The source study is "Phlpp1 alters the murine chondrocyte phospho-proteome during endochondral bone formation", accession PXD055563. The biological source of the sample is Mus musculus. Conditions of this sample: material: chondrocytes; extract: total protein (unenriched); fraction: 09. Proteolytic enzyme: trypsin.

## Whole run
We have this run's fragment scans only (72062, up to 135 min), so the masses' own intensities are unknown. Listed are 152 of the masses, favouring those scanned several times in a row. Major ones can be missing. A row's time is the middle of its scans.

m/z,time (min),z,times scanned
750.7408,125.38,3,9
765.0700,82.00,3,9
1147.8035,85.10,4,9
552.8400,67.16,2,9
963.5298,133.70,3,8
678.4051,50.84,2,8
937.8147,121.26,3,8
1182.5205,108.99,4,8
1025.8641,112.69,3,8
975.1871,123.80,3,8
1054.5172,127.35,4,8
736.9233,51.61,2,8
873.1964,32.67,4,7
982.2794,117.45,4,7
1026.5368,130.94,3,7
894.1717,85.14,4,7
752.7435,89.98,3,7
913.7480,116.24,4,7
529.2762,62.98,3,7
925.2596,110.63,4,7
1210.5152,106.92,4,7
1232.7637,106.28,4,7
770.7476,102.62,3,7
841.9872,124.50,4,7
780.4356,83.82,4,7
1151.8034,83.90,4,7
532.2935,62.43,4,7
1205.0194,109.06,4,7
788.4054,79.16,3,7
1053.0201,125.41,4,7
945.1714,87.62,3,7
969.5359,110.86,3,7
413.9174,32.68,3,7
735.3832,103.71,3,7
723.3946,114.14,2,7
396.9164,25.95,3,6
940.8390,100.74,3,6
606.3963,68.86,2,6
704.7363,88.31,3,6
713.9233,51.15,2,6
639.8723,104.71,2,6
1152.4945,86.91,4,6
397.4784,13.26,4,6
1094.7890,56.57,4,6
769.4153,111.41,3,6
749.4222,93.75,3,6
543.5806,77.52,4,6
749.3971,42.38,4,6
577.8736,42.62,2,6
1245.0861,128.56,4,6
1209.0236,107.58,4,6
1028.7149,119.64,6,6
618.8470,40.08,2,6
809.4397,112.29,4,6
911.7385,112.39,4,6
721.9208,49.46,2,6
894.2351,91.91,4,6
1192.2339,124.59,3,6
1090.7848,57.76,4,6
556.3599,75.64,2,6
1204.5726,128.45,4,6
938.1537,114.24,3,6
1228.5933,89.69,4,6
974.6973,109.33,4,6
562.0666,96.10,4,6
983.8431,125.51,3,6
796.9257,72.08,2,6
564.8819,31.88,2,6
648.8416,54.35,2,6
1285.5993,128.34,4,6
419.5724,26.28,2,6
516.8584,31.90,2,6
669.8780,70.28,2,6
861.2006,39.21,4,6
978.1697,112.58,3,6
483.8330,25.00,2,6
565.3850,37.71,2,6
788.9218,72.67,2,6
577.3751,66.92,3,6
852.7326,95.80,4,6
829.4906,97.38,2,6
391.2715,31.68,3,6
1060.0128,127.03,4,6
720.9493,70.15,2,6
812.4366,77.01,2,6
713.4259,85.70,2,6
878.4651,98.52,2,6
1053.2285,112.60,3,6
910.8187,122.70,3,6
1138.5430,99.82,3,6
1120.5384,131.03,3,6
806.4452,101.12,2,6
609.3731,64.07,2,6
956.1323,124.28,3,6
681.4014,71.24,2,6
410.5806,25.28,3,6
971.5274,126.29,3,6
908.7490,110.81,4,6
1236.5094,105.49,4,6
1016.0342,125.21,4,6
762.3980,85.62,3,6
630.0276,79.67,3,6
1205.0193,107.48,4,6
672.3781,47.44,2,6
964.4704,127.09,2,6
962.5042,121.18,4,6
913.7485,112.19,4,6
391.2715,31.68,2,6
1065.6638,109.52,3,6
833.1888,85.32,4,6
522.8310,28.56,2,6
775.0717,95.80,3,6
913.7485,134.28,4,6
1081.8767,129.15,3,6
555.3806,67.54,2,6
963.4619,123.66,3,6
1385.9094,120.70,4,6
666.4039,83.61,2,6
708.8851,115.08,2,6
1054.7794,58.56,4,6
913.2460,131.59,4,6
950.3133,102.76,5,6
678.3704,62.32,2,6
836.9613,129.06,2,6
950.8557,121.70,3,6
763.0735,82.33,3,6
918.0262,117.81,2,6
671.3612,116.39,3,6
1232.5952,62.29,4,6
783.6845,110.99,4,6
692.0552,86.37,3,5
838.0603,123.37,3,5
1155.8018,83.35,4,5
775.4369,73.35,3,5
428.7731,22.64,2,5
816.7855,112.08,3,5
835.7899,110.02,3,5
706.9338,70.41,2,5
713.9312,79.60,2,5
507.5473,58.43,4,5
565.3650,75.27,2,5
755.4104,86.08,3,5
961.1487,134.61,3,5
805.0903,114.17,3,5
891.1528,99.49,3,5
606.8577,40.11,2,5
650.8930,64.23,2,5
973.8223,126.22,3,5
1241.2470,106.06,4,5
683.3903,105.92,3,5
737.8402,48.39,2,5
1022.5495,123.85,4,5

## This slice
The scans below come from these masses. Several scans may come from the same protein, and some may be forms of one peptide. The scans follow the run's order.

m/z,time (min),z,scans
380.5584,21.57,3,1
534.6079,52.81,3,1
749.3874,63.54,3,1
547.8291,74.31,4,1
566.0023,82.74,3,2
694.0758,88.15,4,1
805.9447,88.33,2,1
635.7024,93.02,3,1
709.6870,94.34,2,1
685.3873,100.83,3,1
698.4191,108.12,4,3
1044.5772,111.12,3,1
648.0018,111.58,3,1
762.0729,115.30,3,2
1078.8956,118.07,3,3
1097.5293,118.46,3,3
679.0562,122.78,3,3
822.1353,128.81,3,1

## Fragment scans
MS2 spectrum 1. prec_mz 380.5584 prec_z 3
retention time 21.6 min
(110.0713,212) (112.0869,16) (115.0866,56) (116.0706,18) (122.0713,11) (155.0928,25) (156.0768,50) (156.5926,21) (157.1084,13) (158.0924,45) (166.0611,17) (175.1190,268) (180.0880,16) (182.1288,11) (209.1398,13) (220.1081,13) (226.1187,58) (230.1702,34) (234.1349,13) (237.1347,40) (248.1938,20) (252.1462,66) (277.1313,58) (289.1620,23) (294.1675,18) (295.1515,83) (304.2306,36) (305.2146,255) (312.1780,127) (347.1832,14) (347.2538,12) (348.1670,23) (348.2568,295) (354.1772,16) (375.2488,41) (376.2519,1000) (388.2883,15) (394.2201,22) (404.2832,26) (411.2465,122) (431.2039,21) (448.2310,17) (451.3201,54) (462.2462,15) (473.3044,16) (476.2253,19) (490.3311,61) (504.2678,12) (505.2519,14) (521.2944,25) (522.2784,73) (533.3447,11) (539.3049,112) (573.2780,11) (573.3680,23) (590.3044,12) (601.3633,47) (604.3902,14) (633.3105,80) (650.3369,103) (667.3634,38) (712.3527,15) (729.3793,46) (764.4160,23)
Candidate peptides:
* (tmtpro)-APQQVHR (confident)
Fragment matches:
  175.1190 y1 +R
  312.1780 y2 +H
  156.5926 y2^2
  411.2465 y3 +V
  539.3049 y4 +Q
  667.3634 y5 +Q
  764.4160 y6 +P
  376.2519 b1 +(tmtpro)-A
  473.3044 b2 +P
  601.3633 b3 +Q
  157.1084 y1-18
  158.0924 y1-17
  294.1675 y2-18
  295.1515 y2-17
  394.2201 y3-17
  521.2944 y4-18
  522.2784 y4-17
  650.3369 y5-17
  348.2568 a1
  573.3680 a3
  209.1398 int VH-28
  226.1187 int PQ
  237.1347 int VH
  354.1772 int PQQ
  590.3044 int PQQVH
  110.0713 imm H
  112.0869 imm R-17
  305.2146 cleaved tag

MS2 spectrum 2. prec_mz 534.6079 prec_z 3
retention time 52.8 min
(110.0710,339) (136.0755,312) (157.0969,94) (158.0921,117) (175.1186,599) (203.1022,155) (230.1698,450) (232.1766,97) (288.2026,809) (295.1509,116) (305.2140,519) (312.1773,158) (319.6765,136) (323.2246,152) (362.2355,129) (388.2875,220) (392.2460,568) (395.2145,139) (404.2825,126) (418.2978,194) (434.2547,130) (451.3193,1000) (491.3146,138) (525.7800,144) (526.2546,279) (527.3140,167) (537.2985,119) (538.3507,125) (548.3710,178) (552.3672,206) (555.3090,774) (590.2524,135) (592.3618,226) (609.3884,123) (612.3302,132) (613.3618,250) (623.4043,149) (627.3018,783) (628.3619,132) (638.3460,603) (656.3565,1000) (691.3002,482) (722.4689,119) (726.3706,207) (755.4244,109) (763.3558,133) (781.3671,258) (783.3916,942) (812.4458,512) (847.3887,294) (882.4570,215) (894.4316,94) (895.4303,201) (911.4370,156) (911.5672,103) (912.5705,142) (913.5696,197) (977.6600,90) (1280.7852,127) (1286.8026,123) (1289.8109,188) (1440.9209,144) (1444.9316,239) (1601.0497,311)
Candidate peptides:
* (tmtpro)-SYTVGVTMM(ox)HR (tentative)
* (tmtpro)-SYTVGVTM(ox)MHR (tentative)
Positional isomers that this scan does not fully resolve.
Fragment matches, taking the likeliest candidate:
  175.1186 y1 +R
  312.1773 y2 +H
  590.2524 y4 +MM(ox)
  691.3002 y5 +T
  847.3887 y7 +GV
  392.2460 b1 +(tmtpro)-S
  555.3090 b2 +Y
  656.3565 b3 +T
  755.4244 b4 +V
  812.4458 b5 +G
  158.0921 y1-17
  295.1509 y2-17
  395.2145 y3-64
  526.2546 y4-64
  627.3018 y5-64
  726.3706 y6-64
  783.3916 y7-64
  882.4570 y8-64
  537.2985 b2-18
  638.3460 b3-18
  527.3140 a2
  628.3619 a3
  110.0710 imm H
  136.0755 imm Y
  305.2140 cleaved tag

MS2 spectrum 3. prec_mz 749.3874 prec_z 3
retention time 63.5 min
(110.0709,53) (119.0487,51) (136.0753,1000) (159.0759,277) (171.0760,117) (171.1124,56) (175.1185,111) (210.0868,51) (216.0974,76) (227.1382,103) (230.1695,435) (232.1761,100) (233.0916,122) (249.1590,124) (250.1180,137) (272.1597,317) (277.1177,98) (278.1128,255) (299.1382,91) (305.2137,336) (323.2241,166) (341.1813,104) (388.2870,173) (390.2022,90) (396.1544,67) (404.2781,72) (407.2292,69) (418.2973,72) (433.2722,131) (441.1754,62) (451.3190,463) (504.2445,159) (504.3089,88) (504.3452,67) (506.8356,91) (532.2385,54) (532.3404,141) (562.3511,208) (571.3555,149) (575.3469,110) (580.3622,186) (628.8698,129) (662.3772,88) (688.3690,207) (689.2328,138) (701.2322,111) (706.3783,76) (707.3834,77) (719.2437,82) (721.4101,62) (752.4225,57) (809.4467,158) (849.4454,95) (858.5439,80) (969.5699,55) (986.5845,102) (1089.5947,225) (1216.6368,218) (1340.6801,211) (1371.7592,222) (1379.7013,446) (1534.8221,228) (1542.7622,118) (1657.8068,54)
Candidate peptides:
* TGLYNYYDDEK(tmtpro)EK(tmtpro) (confident)
Fragment matches:
  451.3190 y1 +K(tmtpro)
  580.3622 y2 +E
  506.8356 y3^2 +K(tmtpro)
  571.3555 y4^2 +E
  628.8698 y5^2 +D
  1371.7592 y6 +D
  1534.8221 y7 +Y
  849.4454 y8^2 +Y
  159.0759 b2 +TG
  272.1597 b3 +L
  562.3511 y2-18
  532.2385 b5-17
  441.1754 int YNY
  136.0753 imm Y
  305.2137 cleaved tag

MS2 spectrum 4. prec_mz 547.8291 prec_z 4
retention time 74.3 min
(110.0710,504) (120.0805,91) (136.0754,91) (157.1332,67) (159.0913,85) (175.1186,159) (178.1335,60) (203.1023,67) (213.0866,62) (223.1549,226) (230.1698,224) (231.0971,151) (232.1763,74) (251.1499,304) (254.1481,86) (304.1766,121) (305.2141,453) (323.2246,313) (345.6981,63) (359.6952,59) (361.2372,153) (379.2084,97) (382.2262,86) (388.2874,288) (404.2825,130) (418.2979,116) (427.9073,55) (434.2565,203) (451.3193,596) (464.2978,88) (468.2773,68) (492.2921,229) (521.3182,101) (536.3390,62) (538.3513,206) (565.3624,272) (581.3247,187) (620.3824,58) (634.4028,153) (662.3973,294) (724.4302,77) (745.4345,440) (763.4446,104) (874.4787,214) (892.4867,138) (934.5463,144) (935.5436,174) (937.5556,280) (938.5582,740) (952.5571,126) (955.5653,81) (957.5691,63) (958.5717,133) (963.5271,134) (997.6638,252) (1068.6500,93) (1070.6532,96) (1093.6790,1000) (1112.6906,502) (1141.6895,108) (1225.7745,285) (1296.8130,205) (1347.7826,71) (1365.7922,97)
Candidate peptides:
* HLAGLGLTEAIDK(tmtpro)NK(tmtpro) (confident)
Fragment matches:
  451.3193 y1 +K(tmtpro)
  565.3624 y2 +N
  997.6638 y3 +K(tmtpro)
  1112.6906 y4 +D
  1225.7745 y5 +I
  1296.8130 y6 +A
  251.1499 b2 +HL
  379.2084 b4 +AG
  492.2921 b5 +L
  662.3973 b7 +GL
  763.4446 b8 +T
  382.2262 b8^2
  892.4867 b9 +E
  963.5271 b10 +A
  304.1766 b3-18
  745.4345 b8-18
  874.4787 b9-18
  223.1549 a2
  464.2978 a5
  634.4028 a7
  203.1023 int TE-28
  213.0866 int TE-18
  231.0971 int TE
  110.0710 imm H
  305.2141 cleaved tag

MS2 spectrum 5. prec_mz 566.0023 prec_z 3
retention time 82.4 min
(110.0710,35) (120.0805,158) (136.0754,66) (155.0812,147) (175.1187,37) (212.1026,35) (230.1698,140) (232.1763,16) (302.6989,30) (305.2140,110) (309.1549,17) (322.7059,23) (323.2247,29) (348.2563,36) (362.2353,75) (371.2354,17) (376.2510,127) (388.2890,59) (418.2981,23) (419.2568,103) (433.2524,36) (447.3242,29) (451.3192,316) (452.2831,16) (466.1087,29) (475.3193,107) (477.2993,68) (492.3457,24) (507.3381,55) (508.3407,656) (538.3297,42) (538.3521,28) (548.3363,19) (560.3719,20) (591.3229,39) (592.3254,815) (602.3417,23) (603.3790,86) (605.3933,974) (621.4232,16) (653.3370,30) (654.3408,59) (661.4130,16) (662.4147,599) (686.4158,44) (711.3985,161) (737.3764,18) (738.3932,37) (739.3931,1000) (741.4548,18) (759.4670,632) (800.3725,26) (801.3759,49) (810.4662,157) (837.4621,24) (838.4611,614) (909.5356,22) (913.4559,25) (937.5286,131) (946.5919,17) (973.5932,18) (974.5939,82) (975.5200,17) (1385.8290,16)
Candidate peptides:
* (tmtpro)-ATDFVVPGPGK(tmtpro) (confident)
Fragment matches:
  451.3192 y1 +K(tmtpro)
  508.3407 y2 +G
  605.3933 y3 +P
  662.4147 y4 +G
  759.4670 y5 +P
  376.2510 b1 +(tmtpro)-A
  477.2993 b2 +T
  592.3254 b3 +D
  739.3931 b4 +F
  838.4611 b5 +V
  937.5286 b6 +V
  348.2563 a1
  711.3985 a4
  810.4662 a5
  909.5356 a6
  155.0812 int PG
  212.1026 int GPG
  309.1549 int PGPG
  120.0805 imm F
  305.2140 cleaved tag

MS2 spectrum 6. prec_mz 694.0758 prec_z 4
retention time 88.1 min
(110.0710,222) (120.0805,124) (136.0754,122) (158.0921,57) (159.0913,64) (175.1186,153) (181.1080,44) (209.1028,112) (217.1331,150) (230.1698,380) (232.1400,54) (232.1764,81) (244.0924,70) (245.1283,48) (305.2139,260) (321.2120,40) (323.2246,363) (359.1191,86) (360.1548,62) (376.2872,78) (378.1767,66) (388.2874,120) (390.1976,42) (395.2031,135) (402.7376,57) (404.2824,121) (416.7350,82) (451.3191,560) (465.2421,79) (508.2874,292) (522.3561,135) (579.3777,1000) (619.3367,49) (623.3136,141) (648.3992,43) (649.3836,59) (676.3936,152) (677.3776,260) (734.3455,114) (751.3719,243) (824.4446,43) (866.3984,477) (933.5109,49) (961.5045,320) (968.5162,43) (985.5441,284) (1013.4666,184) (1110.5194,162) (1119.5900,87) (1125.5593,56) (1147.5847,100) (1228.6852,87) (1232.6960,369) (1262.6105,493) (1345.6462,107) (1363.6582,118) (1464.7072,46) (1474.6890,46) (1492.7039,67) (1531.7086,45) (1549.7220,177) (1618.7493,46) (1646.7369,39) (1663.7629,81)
Candidate peptides:
* (tmtpro)-HATAFEWDTEGNPFDQDIYGR (confident)
Fragment matches:
  175.1186 y1 +R
  232.1400 y2 +G
  395.2031 y3 +Y
  508.2874 y4 +I
  623.3136 y5 +D
  751.3719 y6 +Q
  866.3984 y7 +D
  1013.4666 y8 +F
  1110.5194 y9 +P
  416.7350 b5^2
  961.5045 b6 +E
  1147.5847 b7 +W
  1262.6105 b8 +D
  1363.6582 b9 +T
  1492.7039 b10 +E
  1549.7220 b11 +G
  1663.7629 b12 +N
  158.0921 y1-17
  378.1767 y3-17
  734.3455 y6-17
  1345.6462 b9-18
  1474.6890 b10-18
  1531.7086 b11-18
  1646.7369 b12-17
  933.5109 a6
  1119.5900 a7
  1464.7072 a10
  217.1331 int PF-28
  244.0924 int DQ
  245.1283 int PF
  359.1191 int DQD
  360.1548 int PFD
  110.0710 imm H
  120.0805 imm F
  136.0754 imm Y
  159.0913 imm W
  305.2139 cleaved tag

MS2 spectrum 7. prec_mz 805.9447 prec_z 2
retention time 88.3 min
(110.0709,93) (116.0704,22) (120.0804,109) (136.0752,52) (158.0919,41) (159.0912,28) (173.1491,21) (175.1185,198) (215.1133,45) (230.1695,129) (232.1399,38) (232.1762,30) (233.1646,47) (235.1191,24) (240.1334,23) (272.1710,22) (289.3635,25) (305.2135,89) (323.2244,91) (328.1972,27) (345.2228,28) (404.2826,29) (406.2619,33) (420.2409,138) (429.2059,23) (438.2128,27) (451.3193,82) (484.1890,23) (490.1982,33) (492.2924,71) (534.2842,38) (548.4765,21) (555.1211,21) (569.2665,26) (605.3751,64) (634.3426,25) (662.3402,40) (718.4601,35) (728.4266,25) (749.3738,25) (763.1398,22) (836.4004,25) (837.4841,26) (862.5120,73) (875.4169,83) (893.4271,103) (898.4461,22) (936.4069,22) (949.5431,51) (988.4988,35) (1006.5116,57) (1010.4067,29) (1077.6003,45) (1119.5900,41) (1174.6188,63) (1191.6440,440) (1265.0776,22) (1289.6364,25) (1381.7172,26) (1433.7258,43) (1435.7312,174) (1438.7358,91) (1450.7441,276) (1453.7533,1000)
Candidate peptides:
* (tmtpro)-DNQSGSLLFIGR (confident)
Fragment matches:
  175.1185 y1 +R
  232.1399 y2 +G
  345.2228 y3 +I
  492.2924 y4 +F
  605.3751 y5 +L
  718.4601 y6 +L
  862.5120 y8 +GS
  949.5431 y9 +S
  1077.6003 y10 +Q
  1191.6440 y11 +N
  420.2409 b1 +(tmtpro)-D
  534.2842 b2 +N
  662.3402 b3 +Q
  749.3738 b4 +S
  893.4271 b6 +GS
  1006.5116 b7 +L
  1119.5900 b8 +L
  158.0919 y1-17
  215.1133 y2-17
  328.1972 y3-17
  1174.6188 y11-17
  875.4169 b6-18
  988.4988 b7-18
  634.3426 a3
  120.0804 imm F
  305.2135 cleaved tag

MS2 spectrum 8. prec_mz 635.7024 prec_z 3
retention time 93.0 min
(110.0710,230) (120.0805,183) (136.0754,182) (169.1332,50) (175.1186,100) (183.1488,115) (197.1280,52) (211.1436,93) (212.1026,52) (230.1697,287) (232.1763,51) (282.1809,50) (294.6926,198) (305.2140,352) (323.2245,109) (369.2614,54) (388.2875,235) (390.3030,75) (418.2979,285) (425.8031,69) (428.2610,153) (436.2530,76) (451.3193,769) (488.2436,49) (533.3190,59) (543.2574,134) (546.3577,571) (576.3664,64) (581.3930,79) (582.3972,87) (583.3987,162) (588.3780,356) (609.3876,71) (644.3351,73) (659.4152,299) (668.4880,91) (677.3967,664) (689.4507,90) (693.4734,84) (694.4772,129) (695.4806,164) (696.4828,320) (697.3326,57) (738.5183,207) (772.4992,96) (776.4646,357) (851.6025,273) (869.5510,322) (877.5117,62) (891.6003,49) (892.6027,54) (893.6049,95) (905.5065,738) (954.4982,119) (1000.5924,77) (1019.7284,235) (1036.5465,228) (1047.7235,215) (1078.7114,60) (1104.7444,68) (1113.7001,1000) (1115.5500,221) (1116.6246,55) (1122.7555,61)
Candidate peptides:
* (tmtpro)-LQMVEMPLAHK(tmtpro) (confident)
Fragment matches:
  451.3193 y1 +K(tmtpro)
  588.3780 y2 +H
  294.6926 y2^2
  659.4152 y3 +A
  772.4992 y4 +L
  869.5510 y5 +P
  1000.5924 y6 +M
  418.2979 b1 +(tmtpro)-L
  546.3577 b2 +Q
  677.3967 b3 +M
  776.4646 b4 +V
  905.5065 b5 +E
  1036.5465 b6 +M
  390.3030 a1
  877.5117 a5
  183.1488 int PL-28
  211.1436 int PL
  282.1809 int PLA
  110.0710 imm H
  305.2140 cleaved tag

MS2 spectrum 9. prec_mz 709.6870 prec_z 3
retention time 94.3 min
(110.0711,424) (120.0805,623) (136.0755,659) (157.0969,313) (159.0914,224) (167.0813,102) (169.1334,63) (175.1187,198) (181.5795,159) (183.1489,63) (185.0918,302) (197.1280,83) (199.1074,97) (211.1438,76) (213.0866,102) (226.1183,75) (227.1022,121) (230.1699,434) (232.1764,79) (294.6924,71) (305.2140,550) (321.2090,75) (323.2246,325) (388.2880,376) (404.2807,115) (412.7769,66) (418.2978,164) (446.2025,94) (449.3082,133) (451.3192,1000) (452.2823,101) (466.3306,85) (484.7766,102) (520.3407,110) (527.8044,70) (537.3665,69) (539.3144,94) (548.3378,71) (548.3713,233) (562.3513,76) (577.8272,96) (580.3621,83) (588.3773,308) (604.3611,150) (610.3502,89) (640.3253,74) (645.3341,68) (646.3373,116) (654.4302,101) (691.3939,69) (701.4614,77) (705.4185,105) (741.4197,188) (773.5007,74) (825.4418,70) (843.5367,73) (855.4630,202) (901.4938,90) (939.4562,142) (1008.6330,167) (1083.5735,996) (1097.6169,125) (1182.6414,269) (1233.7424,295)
Candidate peptides:
* (tmtpro)-FSASQFWDDC(cam)QK(tmtpro) (fairly confident)
Fragment matches:
  451.3192 y1 +K(tmtpro)
  452.2823 b1 +(tmtpro)-F
  539.3144 b2 +S
  610.3502 b3 +A
  825.4418 b5 +SQ
  562.3513 y2-17
  120.0805 imm F
  159.0914 imm W
  305.2140 cleaved tag

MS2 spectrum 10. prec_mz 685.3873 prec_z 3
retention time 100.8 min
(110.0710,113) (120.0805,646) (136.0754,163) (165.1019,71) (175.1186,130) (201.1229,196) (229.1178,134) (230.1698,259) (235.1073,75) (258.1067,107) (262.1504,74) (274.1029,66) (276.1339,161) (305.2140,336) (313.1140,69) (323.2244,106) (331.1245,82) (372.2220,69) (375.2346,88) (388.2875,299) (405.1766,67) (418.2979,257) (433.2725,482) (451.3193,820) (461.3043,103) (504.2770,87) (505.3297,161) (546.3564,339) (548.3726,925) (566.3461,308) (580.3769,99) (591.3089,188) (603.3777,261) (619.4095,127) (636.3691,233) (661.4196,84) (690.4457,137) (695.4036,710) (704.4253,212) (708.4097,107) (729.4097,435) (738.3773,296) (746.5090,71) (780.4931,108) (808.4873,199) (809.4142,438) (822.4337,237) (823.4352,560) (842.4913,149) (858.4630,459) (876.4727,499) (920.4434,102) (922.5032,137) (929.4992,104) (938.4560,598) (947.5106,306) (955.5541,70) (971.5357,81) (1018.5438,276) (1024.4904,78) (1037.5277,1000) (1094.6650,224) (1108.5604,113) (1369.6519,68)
Candidate peptides:
* FK(tmtpro)DIFQEIYDK(tmtpro) (confident)
Fragment matches:
  451.3193 y1 +K(tmtpro)
  566.3461 y2 +D
  729.4097 y3 +Y
  842.4913 y4 +I
  971.5357 y5 +E
  580.3769 b2 +FK(tmtpro)
  695.4036 b3 +D
  808.4873 b4 +I
  955.5541 b5 +F
  780.4931 a4
  405.1766 int FQE
  661.4196 int K(tmtpro)DI
  120.0805 imm F
  136.0754 imm Y
  305.2140 cleaved tag

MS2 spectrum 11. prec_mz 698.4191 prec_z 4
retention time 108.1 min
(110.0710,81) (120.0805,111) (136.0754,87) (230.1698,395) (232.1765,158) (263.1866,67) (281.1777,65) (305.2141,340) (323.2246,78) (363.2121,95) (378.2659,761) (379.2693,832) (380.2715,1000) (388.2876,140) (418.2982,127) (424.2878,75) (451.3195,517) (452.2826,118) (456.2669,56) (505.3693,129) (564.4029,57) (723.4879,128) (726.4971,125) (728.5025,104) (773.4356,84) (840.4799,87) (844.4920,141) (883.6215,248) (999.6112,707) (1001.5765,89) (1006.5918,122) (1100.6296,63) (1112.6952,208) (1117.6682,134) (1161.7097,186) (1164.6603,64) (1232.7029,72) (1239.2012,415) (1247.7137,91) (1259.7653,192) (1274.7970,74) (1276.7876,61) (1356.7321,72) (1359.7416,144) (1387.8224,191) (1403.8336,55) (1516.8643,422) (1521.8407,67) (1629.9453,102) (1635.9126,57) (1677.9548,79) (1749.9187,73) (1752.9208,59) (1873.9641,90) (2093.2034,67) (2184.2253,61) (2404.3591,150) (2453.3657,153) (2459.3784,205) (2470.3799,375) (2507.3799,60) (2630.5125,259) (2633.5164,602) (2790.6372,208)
Candidate peptides:
* (tmtpro)-FK(tmtpro)DIFQEIYDK(tmtpro)K(tmtpro) (confident)
Fragment matches:
  451.3195 y1 +K(tmtpro)
  883.6215 y2 +K(tmtpro)
  1161.7097 y4 +YD
  1274.7970 y5 +I
  1403.8336 y6 +E
  452.2826 b1 +(tmtpro)-F
  999.6112 b3 +K(tmtpro)D
  1112.6952 b4 +I
  1259.7653 b5 +F
  1387.8224 b6 +Q
  1516.8643 b7 +E
  1629.9453 b8 +I
  424.2878 a1
  2790.6372 p
  120.0805 imm F
  136.0754 imm Y
  305.2141 cleaved tag

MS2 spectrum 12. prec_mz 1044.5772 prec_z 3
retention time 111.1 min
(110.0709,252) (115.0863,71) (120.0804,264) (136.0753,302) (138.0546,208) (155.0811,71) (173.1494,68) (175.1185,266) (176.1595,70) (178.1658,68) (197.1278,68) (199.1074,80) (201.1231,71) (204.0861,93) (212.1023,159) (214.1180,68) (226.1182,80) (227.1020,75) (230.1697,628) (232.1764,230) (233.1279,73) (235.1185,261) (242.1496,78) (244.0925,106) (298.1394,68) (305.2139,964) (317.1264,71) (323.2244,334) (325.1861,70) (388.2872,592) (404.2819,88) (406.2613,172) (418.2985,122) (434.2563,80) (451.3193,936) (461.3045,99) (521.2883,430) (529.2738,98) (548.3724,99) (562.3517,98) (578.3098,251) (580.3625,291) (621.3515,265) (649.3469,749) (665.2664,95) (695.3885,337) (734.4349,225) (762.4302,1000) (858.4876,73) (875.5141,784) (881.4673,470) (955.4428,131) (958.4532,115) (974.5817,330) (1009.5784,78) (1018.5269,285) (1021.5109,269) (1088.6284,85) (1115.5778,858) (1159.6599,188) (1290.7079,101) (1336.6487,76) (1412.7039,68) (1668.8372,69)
Candidate peptides:
* (tmtpro)-TDGALLVNAMFFK(tmtpro)PHWDEK(tmtpro) (confident)
Fragment matches:
  451.3193 y1 +K(tmtpro)
  580.3625 y2 +E
  695.3885 y3 +D
  881.4673 y4 +W
  1018.5269 y5 +H
  1115.5778 y6 +P
  406.2613 b1 +(tmtpro)-T
  521.2883 b2 +D
  578.3098 b3 +G
  649.3469 b4 +A
  762.4302 b5 +L
  875.5141 b6 +L
  974.5817 b7 +V
  1088.6284 b8 +N
  1159.6599 b9 +A
  1290.7079 b10 +M
  562.3517 y2-18
  621.3515 a4
  734.4349 a5
  214.1180 int VN
  235.1185 int PH
  242.1496 int GAL
  244.0925 int DGA
  317.1264 int NAM
  665.2664 int PHWDE
  858.4876 int MFFK(tmtpro)
  110.0709 imm H
  120.0804 imm F
  305.2139 cleaved tag

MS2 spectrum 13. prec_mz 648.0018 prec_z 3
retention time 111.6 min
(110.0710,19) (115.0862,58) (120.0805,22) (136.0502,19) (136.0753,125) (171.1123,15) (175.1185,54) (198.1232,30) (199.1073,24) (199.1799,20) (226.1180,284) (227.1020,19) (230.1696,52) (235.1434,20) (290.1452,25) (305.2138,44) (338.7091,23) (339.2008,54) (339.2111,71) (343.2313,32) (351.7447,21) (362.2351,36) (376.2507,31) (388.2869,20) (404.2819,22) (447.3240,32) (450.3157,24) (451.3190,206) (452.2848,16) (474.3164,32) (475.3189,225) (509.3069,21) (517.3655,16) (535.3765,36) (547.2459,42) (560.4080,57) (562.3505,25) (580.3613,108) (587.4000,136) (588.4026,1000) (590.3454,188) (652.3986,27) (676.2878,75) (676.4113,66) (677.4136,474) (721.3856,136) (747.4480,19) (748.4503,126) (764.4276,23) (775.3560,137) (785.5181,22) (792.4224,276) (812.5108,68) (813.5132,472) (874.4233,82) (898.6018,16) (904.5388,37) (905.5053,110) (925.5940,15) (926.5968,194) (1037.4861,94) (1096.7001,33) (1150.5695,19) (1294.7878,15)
Candidate peptides:
* (tmtpro)-AVDMALYVVEQEDR (confident)
Fragment matches:
  175.1185 y1 +R
  290.1452 y2 +D
  547.2459 y4 +QE
  676.2878 y5 +E
  775.3560 y6 +V
  874.4233 y7 +V
  1037.4861 y8 +Y
  1150.5695 y9 +L
  376.2507 b1 +(tmtpro)-A
  475.3189 b2 +V
  590.3454 b3 +D
  721.3856 b4 +M
  792.4224 b5 +A
  905.5053 b6 +L
  447.3240 a2
  562.3505 a3
  764.4276 a5
  136.0753 imm Y
  305.2138 cleaved tag

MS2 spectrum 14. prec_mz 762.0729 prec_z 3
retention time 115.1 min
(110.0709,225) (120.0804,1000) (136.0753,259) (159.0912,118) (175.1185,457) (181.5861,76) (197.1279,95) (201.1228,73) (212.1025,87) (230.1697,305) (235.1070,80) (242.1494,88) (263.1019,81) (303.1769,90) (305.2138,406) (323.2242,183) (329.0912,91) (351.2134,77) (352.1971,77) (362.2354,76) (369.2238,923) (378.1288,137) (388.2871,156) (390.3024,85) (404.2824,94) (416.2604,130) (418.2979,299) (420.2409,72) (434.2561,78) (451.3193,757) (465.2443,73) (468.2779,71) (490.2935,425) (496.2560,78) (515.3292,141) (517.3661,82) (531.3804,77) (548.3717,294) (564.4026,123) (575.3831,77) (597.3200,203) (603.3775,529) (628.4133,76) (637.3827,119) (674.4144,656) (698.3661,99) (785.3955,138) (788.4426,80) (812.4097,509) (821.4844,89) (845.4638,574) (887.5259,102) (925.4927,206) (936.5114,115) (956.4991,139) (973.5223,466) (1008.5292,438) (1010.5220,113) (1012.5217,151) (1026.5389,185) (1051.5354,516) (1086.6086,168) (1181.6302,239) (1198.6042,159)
Candidate peptides:
* (tmtpro)-GQIAFDDFIQGC(cam)IVLQR (confident)
Fragment matches:
  175.1185 y1 +R
  303.1769 y2 +Q
  416.2604 y3 +L
  515.3292 y4 +V
  628.4133 y5 +I
  788.4426 y6 +C(cam)
  845.4638 y7 +G
  973.5223 y8 +Q
  1086.6086 y9 +I
  362.2354 b1 +(tmtpro)-G
  490.2935 b2 +Q
  603.3775 b3 +I
  674.4144 b4 +A
  821.4844 b5 +F
  936.5114 b6 +D
  1051.5354 b7 +D
  1198.6042 b8 +F
  956.4991 y8-17
  575.3831 a3
  235.1070 int FD-28
  242.1494 int QI
  263.1019 int FD
  378.1288 int FDD
  120.0804 imm F
  305.2138 cleaved tag

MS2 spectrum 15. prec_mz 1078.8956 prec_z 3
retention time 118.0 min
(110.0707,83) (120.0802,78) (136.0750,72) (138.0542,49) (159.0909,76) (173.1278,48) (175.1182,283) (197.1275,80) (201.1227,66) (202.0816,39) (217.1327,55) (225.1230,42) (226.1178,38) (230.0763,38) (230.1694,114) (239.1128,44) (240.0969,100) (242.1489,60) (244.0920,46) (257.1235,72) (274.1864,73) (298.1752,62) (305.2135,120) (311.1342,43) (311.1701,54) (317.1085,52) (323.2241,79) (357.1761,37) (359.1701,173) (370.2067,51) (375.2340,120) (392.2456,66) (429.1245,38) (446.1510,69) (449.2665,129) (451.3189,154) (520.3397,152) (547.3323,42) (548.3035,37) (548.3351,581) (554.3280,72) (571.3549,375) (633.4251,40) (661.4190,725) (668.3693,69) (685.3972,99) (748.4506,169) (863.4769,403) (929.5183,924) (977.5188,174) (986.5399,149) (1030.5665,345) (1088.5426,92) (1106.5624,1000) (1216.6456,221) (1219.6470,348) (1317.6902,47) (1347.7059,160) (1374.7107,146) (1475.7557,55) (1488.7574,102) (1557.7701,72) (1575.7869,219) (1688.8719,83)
Candidate peptides:
* (tmtpro)-SGVISDNELQQALSNGTWTPFNPVTVR (confident)
Fragment matches:
  175.1182 y1 +R
  274.1864 y2 +V
  375.2340 y3 +T
  571.3549 y5 +PV
  685.3972 y6 +N
  929.5183 y8 +PF
  1030.5665 y9 +T
  1216.6456 y10 +W
  1317.6902 y11 +T
  1374.7107 y12 +G
  1488.7574 y13 +N
  1575.7869 y14 +S
  1688.8719 y15 +L
  392.2456 b1 +(tmtpro)-S
  449.2665 b2 +G
  548.3351 b3 +V
  661.4190 b4 +I
  748.4506 b5 +S
  863.4769 b6 +D
  977.5188 b7 +N
  1106.5624 b8 +E
  1219.6470 b9 +L
  1347.7059 b10 +Q
  1475.7557 b11 +Q
  554.3280 y5-17
  668.3693 y6-17
  1557.7701 y14-18
  1088.5426 b8-18
  520.3397 a3
  633.4251 a4
  173.1278 int IS-28
  197.1275 int PV
  201.1227 int IS
  202.0816 int SN
  230.0763 int DN
  242.1489 int LQ
  244.0920 int NE
  257.1235 int QQ
  298.1752 int PVT
  311.1701 int NPV
  317.1085 int SDN
  357.1761 int NEL
  359.1701 int PFN
  370.2067 int LQQ
  446.1510 int SDNE
  120.0802 imm F
  159.0909 imm W
  305.2135 cleaved tag

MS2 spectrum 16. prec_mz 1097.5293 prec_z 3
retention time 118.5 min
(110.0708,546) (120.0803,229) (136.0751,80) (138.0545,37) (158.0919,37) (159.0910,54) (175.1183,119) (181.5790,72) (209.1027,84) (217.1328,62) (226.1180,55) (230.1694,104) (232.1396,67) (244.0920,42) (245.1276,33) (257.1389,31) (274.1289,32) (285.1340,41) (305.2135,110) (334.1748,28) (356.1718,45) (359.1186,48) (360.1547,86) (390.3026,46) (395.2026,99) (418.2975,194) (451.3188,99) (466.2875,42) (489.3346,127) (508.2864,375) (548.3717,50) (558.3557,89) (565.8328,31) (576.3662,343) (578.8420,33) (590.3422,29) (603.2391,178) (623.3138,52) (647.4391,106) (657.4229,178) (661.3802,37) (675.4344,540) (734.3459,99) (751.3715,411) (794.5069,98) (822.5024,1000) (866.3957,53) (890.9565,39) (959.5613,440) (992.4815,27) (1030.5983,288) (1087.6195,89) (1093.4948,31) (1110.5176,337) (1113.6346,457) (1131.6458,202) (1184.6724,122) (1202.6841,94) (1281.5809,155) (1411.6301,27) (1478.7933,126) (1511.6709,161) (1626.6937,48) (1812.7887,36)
Compared with scan 6, this peptide measures about 517.29 Da heavier. Shared peaks include that scan's y1, y2, y3, y4, y5, y6, y7 and y9. Shifted by that mass: scan 6's b6 to 1478.7933 (b11 here).
Candidate peptides:
* (tmtpro)-LASVFHATAFEWDTEGNPFDQDIYGR (confident)
Fragment matches:
  175.1183 y1 +R
  232.1396 y2 +G
  395.2026 y3 +Y
  508.2864 y4 +I
  623.3138 y5 +D
  751.3715 y6 +Q
  866.3957 y7 +D
  1110.5176 y9 +PF
  1281.5809 y11 +GN
  1511.6709 y13 +TE
  1626.6937 y14 +D
  1812.7887 y15 +W
  418.2975 b1 +(tmtpro)-L
  489.3346 b2 +A
  576.3662 b3 +S
  675.4344 b4 +V
  822.5024 b5 +F
  959.5613 b6 +H
  1030.5983 b7 +A
  1131.6458 b8 +T
  1202.6841 b9 +A
  1478.7933 b11 +FE
  158.0919 y1-17
  734.3459 y6-17
  1093.4948 y9-17
  558.3557 b3-18
  657.4229 b4-18
  1113.6346 b8-18
  1184.6724 b9-18
  390.3026 a1
  548.3717 a3
  647.4391 a4
  794.5069 a5
  209.1027 int HA
  217.1328 int PF-28
  244.0920 int DQ
  245.1276 int PF
  257.1389 int FH-28
  285.1340 int FH
  334.1748 int SVF
  356.1718 int FHA
  359.1186 int DQD
  360.1547 int PFD
  603.2391 int PFDQD
  110.0708 imm H
  120.0803 imm F
  136.0751 imm Y
  159.0910 imm W
  305.2135 cleaved tag

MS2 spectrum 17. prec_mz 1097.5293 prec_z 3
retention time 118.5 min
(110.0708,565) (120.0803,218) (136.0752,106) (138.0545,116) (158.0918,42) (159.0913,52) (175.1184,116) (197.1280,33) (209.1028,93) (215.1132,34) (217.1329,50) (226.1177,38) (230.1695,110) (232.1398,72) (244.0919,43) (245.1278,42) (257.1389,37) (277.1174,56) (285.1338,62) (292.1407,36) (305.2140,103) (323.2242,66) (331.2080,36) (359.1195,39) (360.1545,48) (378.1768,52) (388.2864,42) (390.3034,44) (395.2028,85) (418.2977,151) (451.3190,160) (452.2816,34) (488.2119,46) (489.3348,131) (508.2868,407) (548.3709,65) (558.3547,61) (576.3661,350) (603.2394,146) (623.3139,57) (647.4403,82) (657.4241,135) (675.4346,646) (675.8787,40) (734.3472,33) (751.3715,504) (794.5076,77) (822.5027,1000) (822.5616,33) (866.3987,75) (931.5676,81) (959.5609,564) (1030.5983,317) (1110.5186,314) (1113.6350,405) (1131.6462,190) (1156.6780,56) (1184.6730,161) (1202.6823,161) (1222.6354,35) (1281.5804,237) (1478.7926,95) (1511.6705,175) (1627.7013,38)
Same precursor as scan 16 and at about the same time. Recurring here: that scan's y3, y4, y5, y6, y7, y9, y11 and y13.
Candidate peptides:
* (tmtpro)-LASVFHATAFEWDTEGNPFDQDIYGR (confident)
Fragment matches:
  175.1184 y1 +R
  232.1398 y2 +G
  395.2028 y3 +Y
  508.2868 y4 +I
  623.3139 y5 +D
  751.3715 y6 +Q
  866.3987 y7 +D
  1110.5186 y9 +PF
  1281.5804 y11 +GN
  1511.6705 y13 +TE
  418.2977 b1 +(tmtpro)-L
  489.3348 b2 +A
  576.3661 b3 +S
  675.4346 b4 +V
  822.5027 b5 +F
  959.5609 b6 +H
  1030.5983 b7 +A
  1131.6462 b8 +T
  1202.6823 b9 +A
  1478.7926 b11 +FE
  158.0918 y1-17
  215.1132 y2-17
  378.1768 y3-17
  734.3472 y6-17
  558.3547 b3-18
  657.4241 b4-18
  1113.6350 b8-18
  1184.6730 b9-18
  390.3034 a1
  548.3709 a3
  647.4403 a4
  794.5076 a5
  931.5676 a6
  209.1028 int HA
  217.1329 int PF-28
  244.0919 int DQ
  245.1278 int PF
  257.1389 int FH-28
  277.1174 int FE
  285.1338 int FH
  359.1195 int DQD
  360.1545 int PFD
  488.2119 int PFDQ
  603.2394 int PFDQD
  110.0708 imm H
  120.0803 imm F
  136.0752 imm Y
  159.0913 imm W
  305.2140 cleaved tag

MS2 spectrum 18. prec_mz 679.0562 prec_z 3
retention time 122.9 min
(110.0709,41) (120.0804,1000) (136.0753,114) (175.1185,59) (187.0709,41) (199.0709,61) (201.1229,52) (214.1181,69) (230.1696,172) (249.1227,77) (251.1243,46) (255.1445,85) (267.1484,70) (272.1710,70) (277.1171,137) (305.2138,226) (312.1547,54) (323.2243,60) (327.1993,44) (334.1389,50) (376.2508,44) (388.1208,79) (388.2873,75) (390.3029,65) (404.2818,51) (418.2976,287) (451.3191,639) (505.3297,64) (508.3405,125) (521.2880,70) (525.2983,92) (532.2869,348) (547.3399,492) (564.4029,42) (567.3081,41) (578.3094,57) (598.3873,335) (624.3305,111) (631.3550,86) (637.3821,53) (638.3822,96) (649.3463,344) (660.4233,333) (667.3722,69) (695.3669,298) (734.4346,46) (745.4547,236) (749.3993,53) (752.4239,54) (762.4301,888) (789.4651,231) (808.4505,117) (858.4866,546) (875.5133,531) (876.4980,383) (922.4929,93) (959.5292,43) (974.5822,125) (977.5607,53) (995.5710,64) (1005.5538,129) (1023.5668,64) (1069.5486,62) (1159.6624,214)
Relative to scan 12, this peptide measures about 1096.56 Da lighter. The peaks in common include that scan's b2, b3, b4, b5, b6, b7, b9 and y1.
Candidate peptides:
* (tmtpro)-TDGALLVNAMFFK(tmtpro) (confident)
Fragment matches:
  451.3191 y1 +K(tmtpro)
  598.3873 y2 +F
  745.4547 y3 +F
  876.4980 y4 +M
  521.2880 b2 +(tmtpro)-TD
  578.3094 b3 +G
  649.3463 b4 +A
  762.4301 b5 +L
  875.5133 b6 +L
  974.5822 b7 +V
  1159.6624 b9 +NA
  858.4866 y4-18
  734.4346 a5
  214.1181 int VN
  327.1993 int LVN
  120.0804 imm F
  305.2138 cleaved tag

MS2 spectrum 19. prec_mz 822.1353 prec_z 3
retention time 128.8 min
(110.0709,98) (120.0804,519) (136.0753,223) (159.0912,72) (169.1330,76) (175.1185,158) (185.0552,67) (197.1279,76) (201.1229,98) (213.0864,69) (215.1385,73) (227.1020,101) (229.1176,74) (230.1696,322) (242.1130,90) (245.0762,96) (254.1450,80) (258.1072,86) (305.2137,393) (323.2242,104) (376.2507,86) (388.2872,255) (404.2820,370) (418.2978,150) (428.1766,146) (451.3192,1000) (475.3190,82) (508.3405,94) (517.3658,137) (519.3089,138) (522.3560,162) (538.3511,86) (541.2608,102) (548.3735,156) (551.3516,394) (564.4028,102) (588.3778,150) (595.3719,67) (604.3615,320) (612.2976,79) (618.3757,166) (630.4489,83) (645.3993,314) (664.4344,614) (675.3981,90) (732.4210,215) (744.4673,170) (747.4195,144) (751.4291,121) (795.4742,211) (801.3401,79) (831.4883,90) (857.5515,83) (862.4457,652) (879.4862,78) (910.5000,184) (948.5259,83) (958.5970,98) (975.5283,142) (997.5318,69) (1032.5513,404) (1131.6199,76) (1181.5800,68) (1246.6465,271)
Candidate peptides:
* (tmtpro)-VDVEDLGVDFLTIVGHK(tmtpro) (confident)
Fragment matches:
  451.3192 y1 +K(tmtpro)
  588.3778 y2 +H
  645.3993 y3 +G
  744.4673 y4 +V
  857.5515 y5 +I
  958.5970 y6 +T
  404.2820 b1 +(tmtpro)-V
  519.3089 b2 +D
  618.3757 b3 +V
  747.4195 b4 +E
  862.4457 b5 +D
  975.5283 b6 +L
  1032.5513 b7 +G
  1131.6199 b8 +V
  1246.6465 b9 +D
  197.1279 int LT-18
  201.1229 int VE-28
  215.1385 int LT
  229.1176 int VE
  245.0762 int ED
  110.0709 imm H
  120.0804 imm F
  305.2137 cleaved tag

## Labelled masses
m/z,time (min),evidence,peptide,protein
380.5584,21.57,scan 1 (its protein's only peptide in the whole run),(tmtpro)-APQQVHR,Adsl (rests on one peptide)
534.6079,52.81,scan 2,(tmtpro)-SYTVGVTMM(ox)HR (site uncertain),Serpinh1
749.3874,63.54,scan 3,TGLYNYYDDEK(tmtpro)EK(tmtpro),Serpinh1
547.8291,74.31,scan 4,HLAGLGLTEAIDK(tmtpro)NK(tmtpro),Serpinh1
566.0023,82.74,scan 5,(tmtpro)-ATDFVVPGPGK(tmtpro),Idh1
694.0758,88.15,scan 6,(tmtpro)-HATAFEWDTEGNPFDQDIYGR,Serpinh1
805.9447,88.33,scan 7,(tmtpro)-DNQSGSLLFIGR,Serpinh1
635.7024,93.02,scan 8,(tmtpro)-LQMVEMPLAHK(tmtpro),Serpinh1
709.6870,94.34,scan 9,(tmtpro)-FSASQFWDDC(cam)QK(tmtpro),Slc27a3
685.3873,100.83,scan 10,FK(tmtpro)DIFQEIYDK(tmtpro),Idh1
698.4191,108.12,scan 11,(tmtpro)-FK(tmtpro)DIFQEIYDK(tmtpro)K(tmtpro),Idh1
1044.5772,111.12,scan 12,(tmtpro)-TDGALLVNAMFFK(tmtpro)PHWDEK(tmtpro),Serpinh1
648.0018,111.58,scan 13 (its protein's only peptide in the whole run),(tmtpro)-AVDMALYVVEQEDR,Acp6 (rests on one peptide)
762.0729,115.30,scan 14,(tmtpro)-GQIAFDDFIQGC(cam)IVLQR,Pdcd6
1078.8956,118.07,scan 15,(tmtpro)-SGVISDNELQQALSNGTWTPFNPVTVR,Pdcd6
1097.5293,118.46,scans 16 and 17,(tmtpro)-LASVFHATAFEWDTEGNPFDQDIYGR,Serpinh1
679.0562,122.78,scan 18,(tmtpro)-TDGALLVNAMFFK(tmtpro),Serpinh1
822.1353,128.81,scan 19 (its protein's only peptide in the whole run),(tmtpro)-VDVEDLGVDFLTIVGHK(tmtpro),Scly (rests on one peptide)

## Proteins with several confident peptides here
- Scans 2, 3, 4, 6, 7, 8, 12, 16, 17 and 18: 9 peptides of Serpin H1 (Serpinh1, P19324). These scans cover residues 194-212, 228-262, 319-333, 347-372 and 393-404 of its 417 residues.
- Scans 5, 10 and 11: 3 peptides of Isocitrate dehydrogenase [NADP] cytoplasmic (Idh1, O88844). These scans cover residues 141-151 and 223-234 of its 414 residues.
- Scans 14 and 15: 2 peptides of Programmed cell death protein 6 (Pdcd6, P12815). These scans cover residues 40-66 and 144-160 of its 191 residues.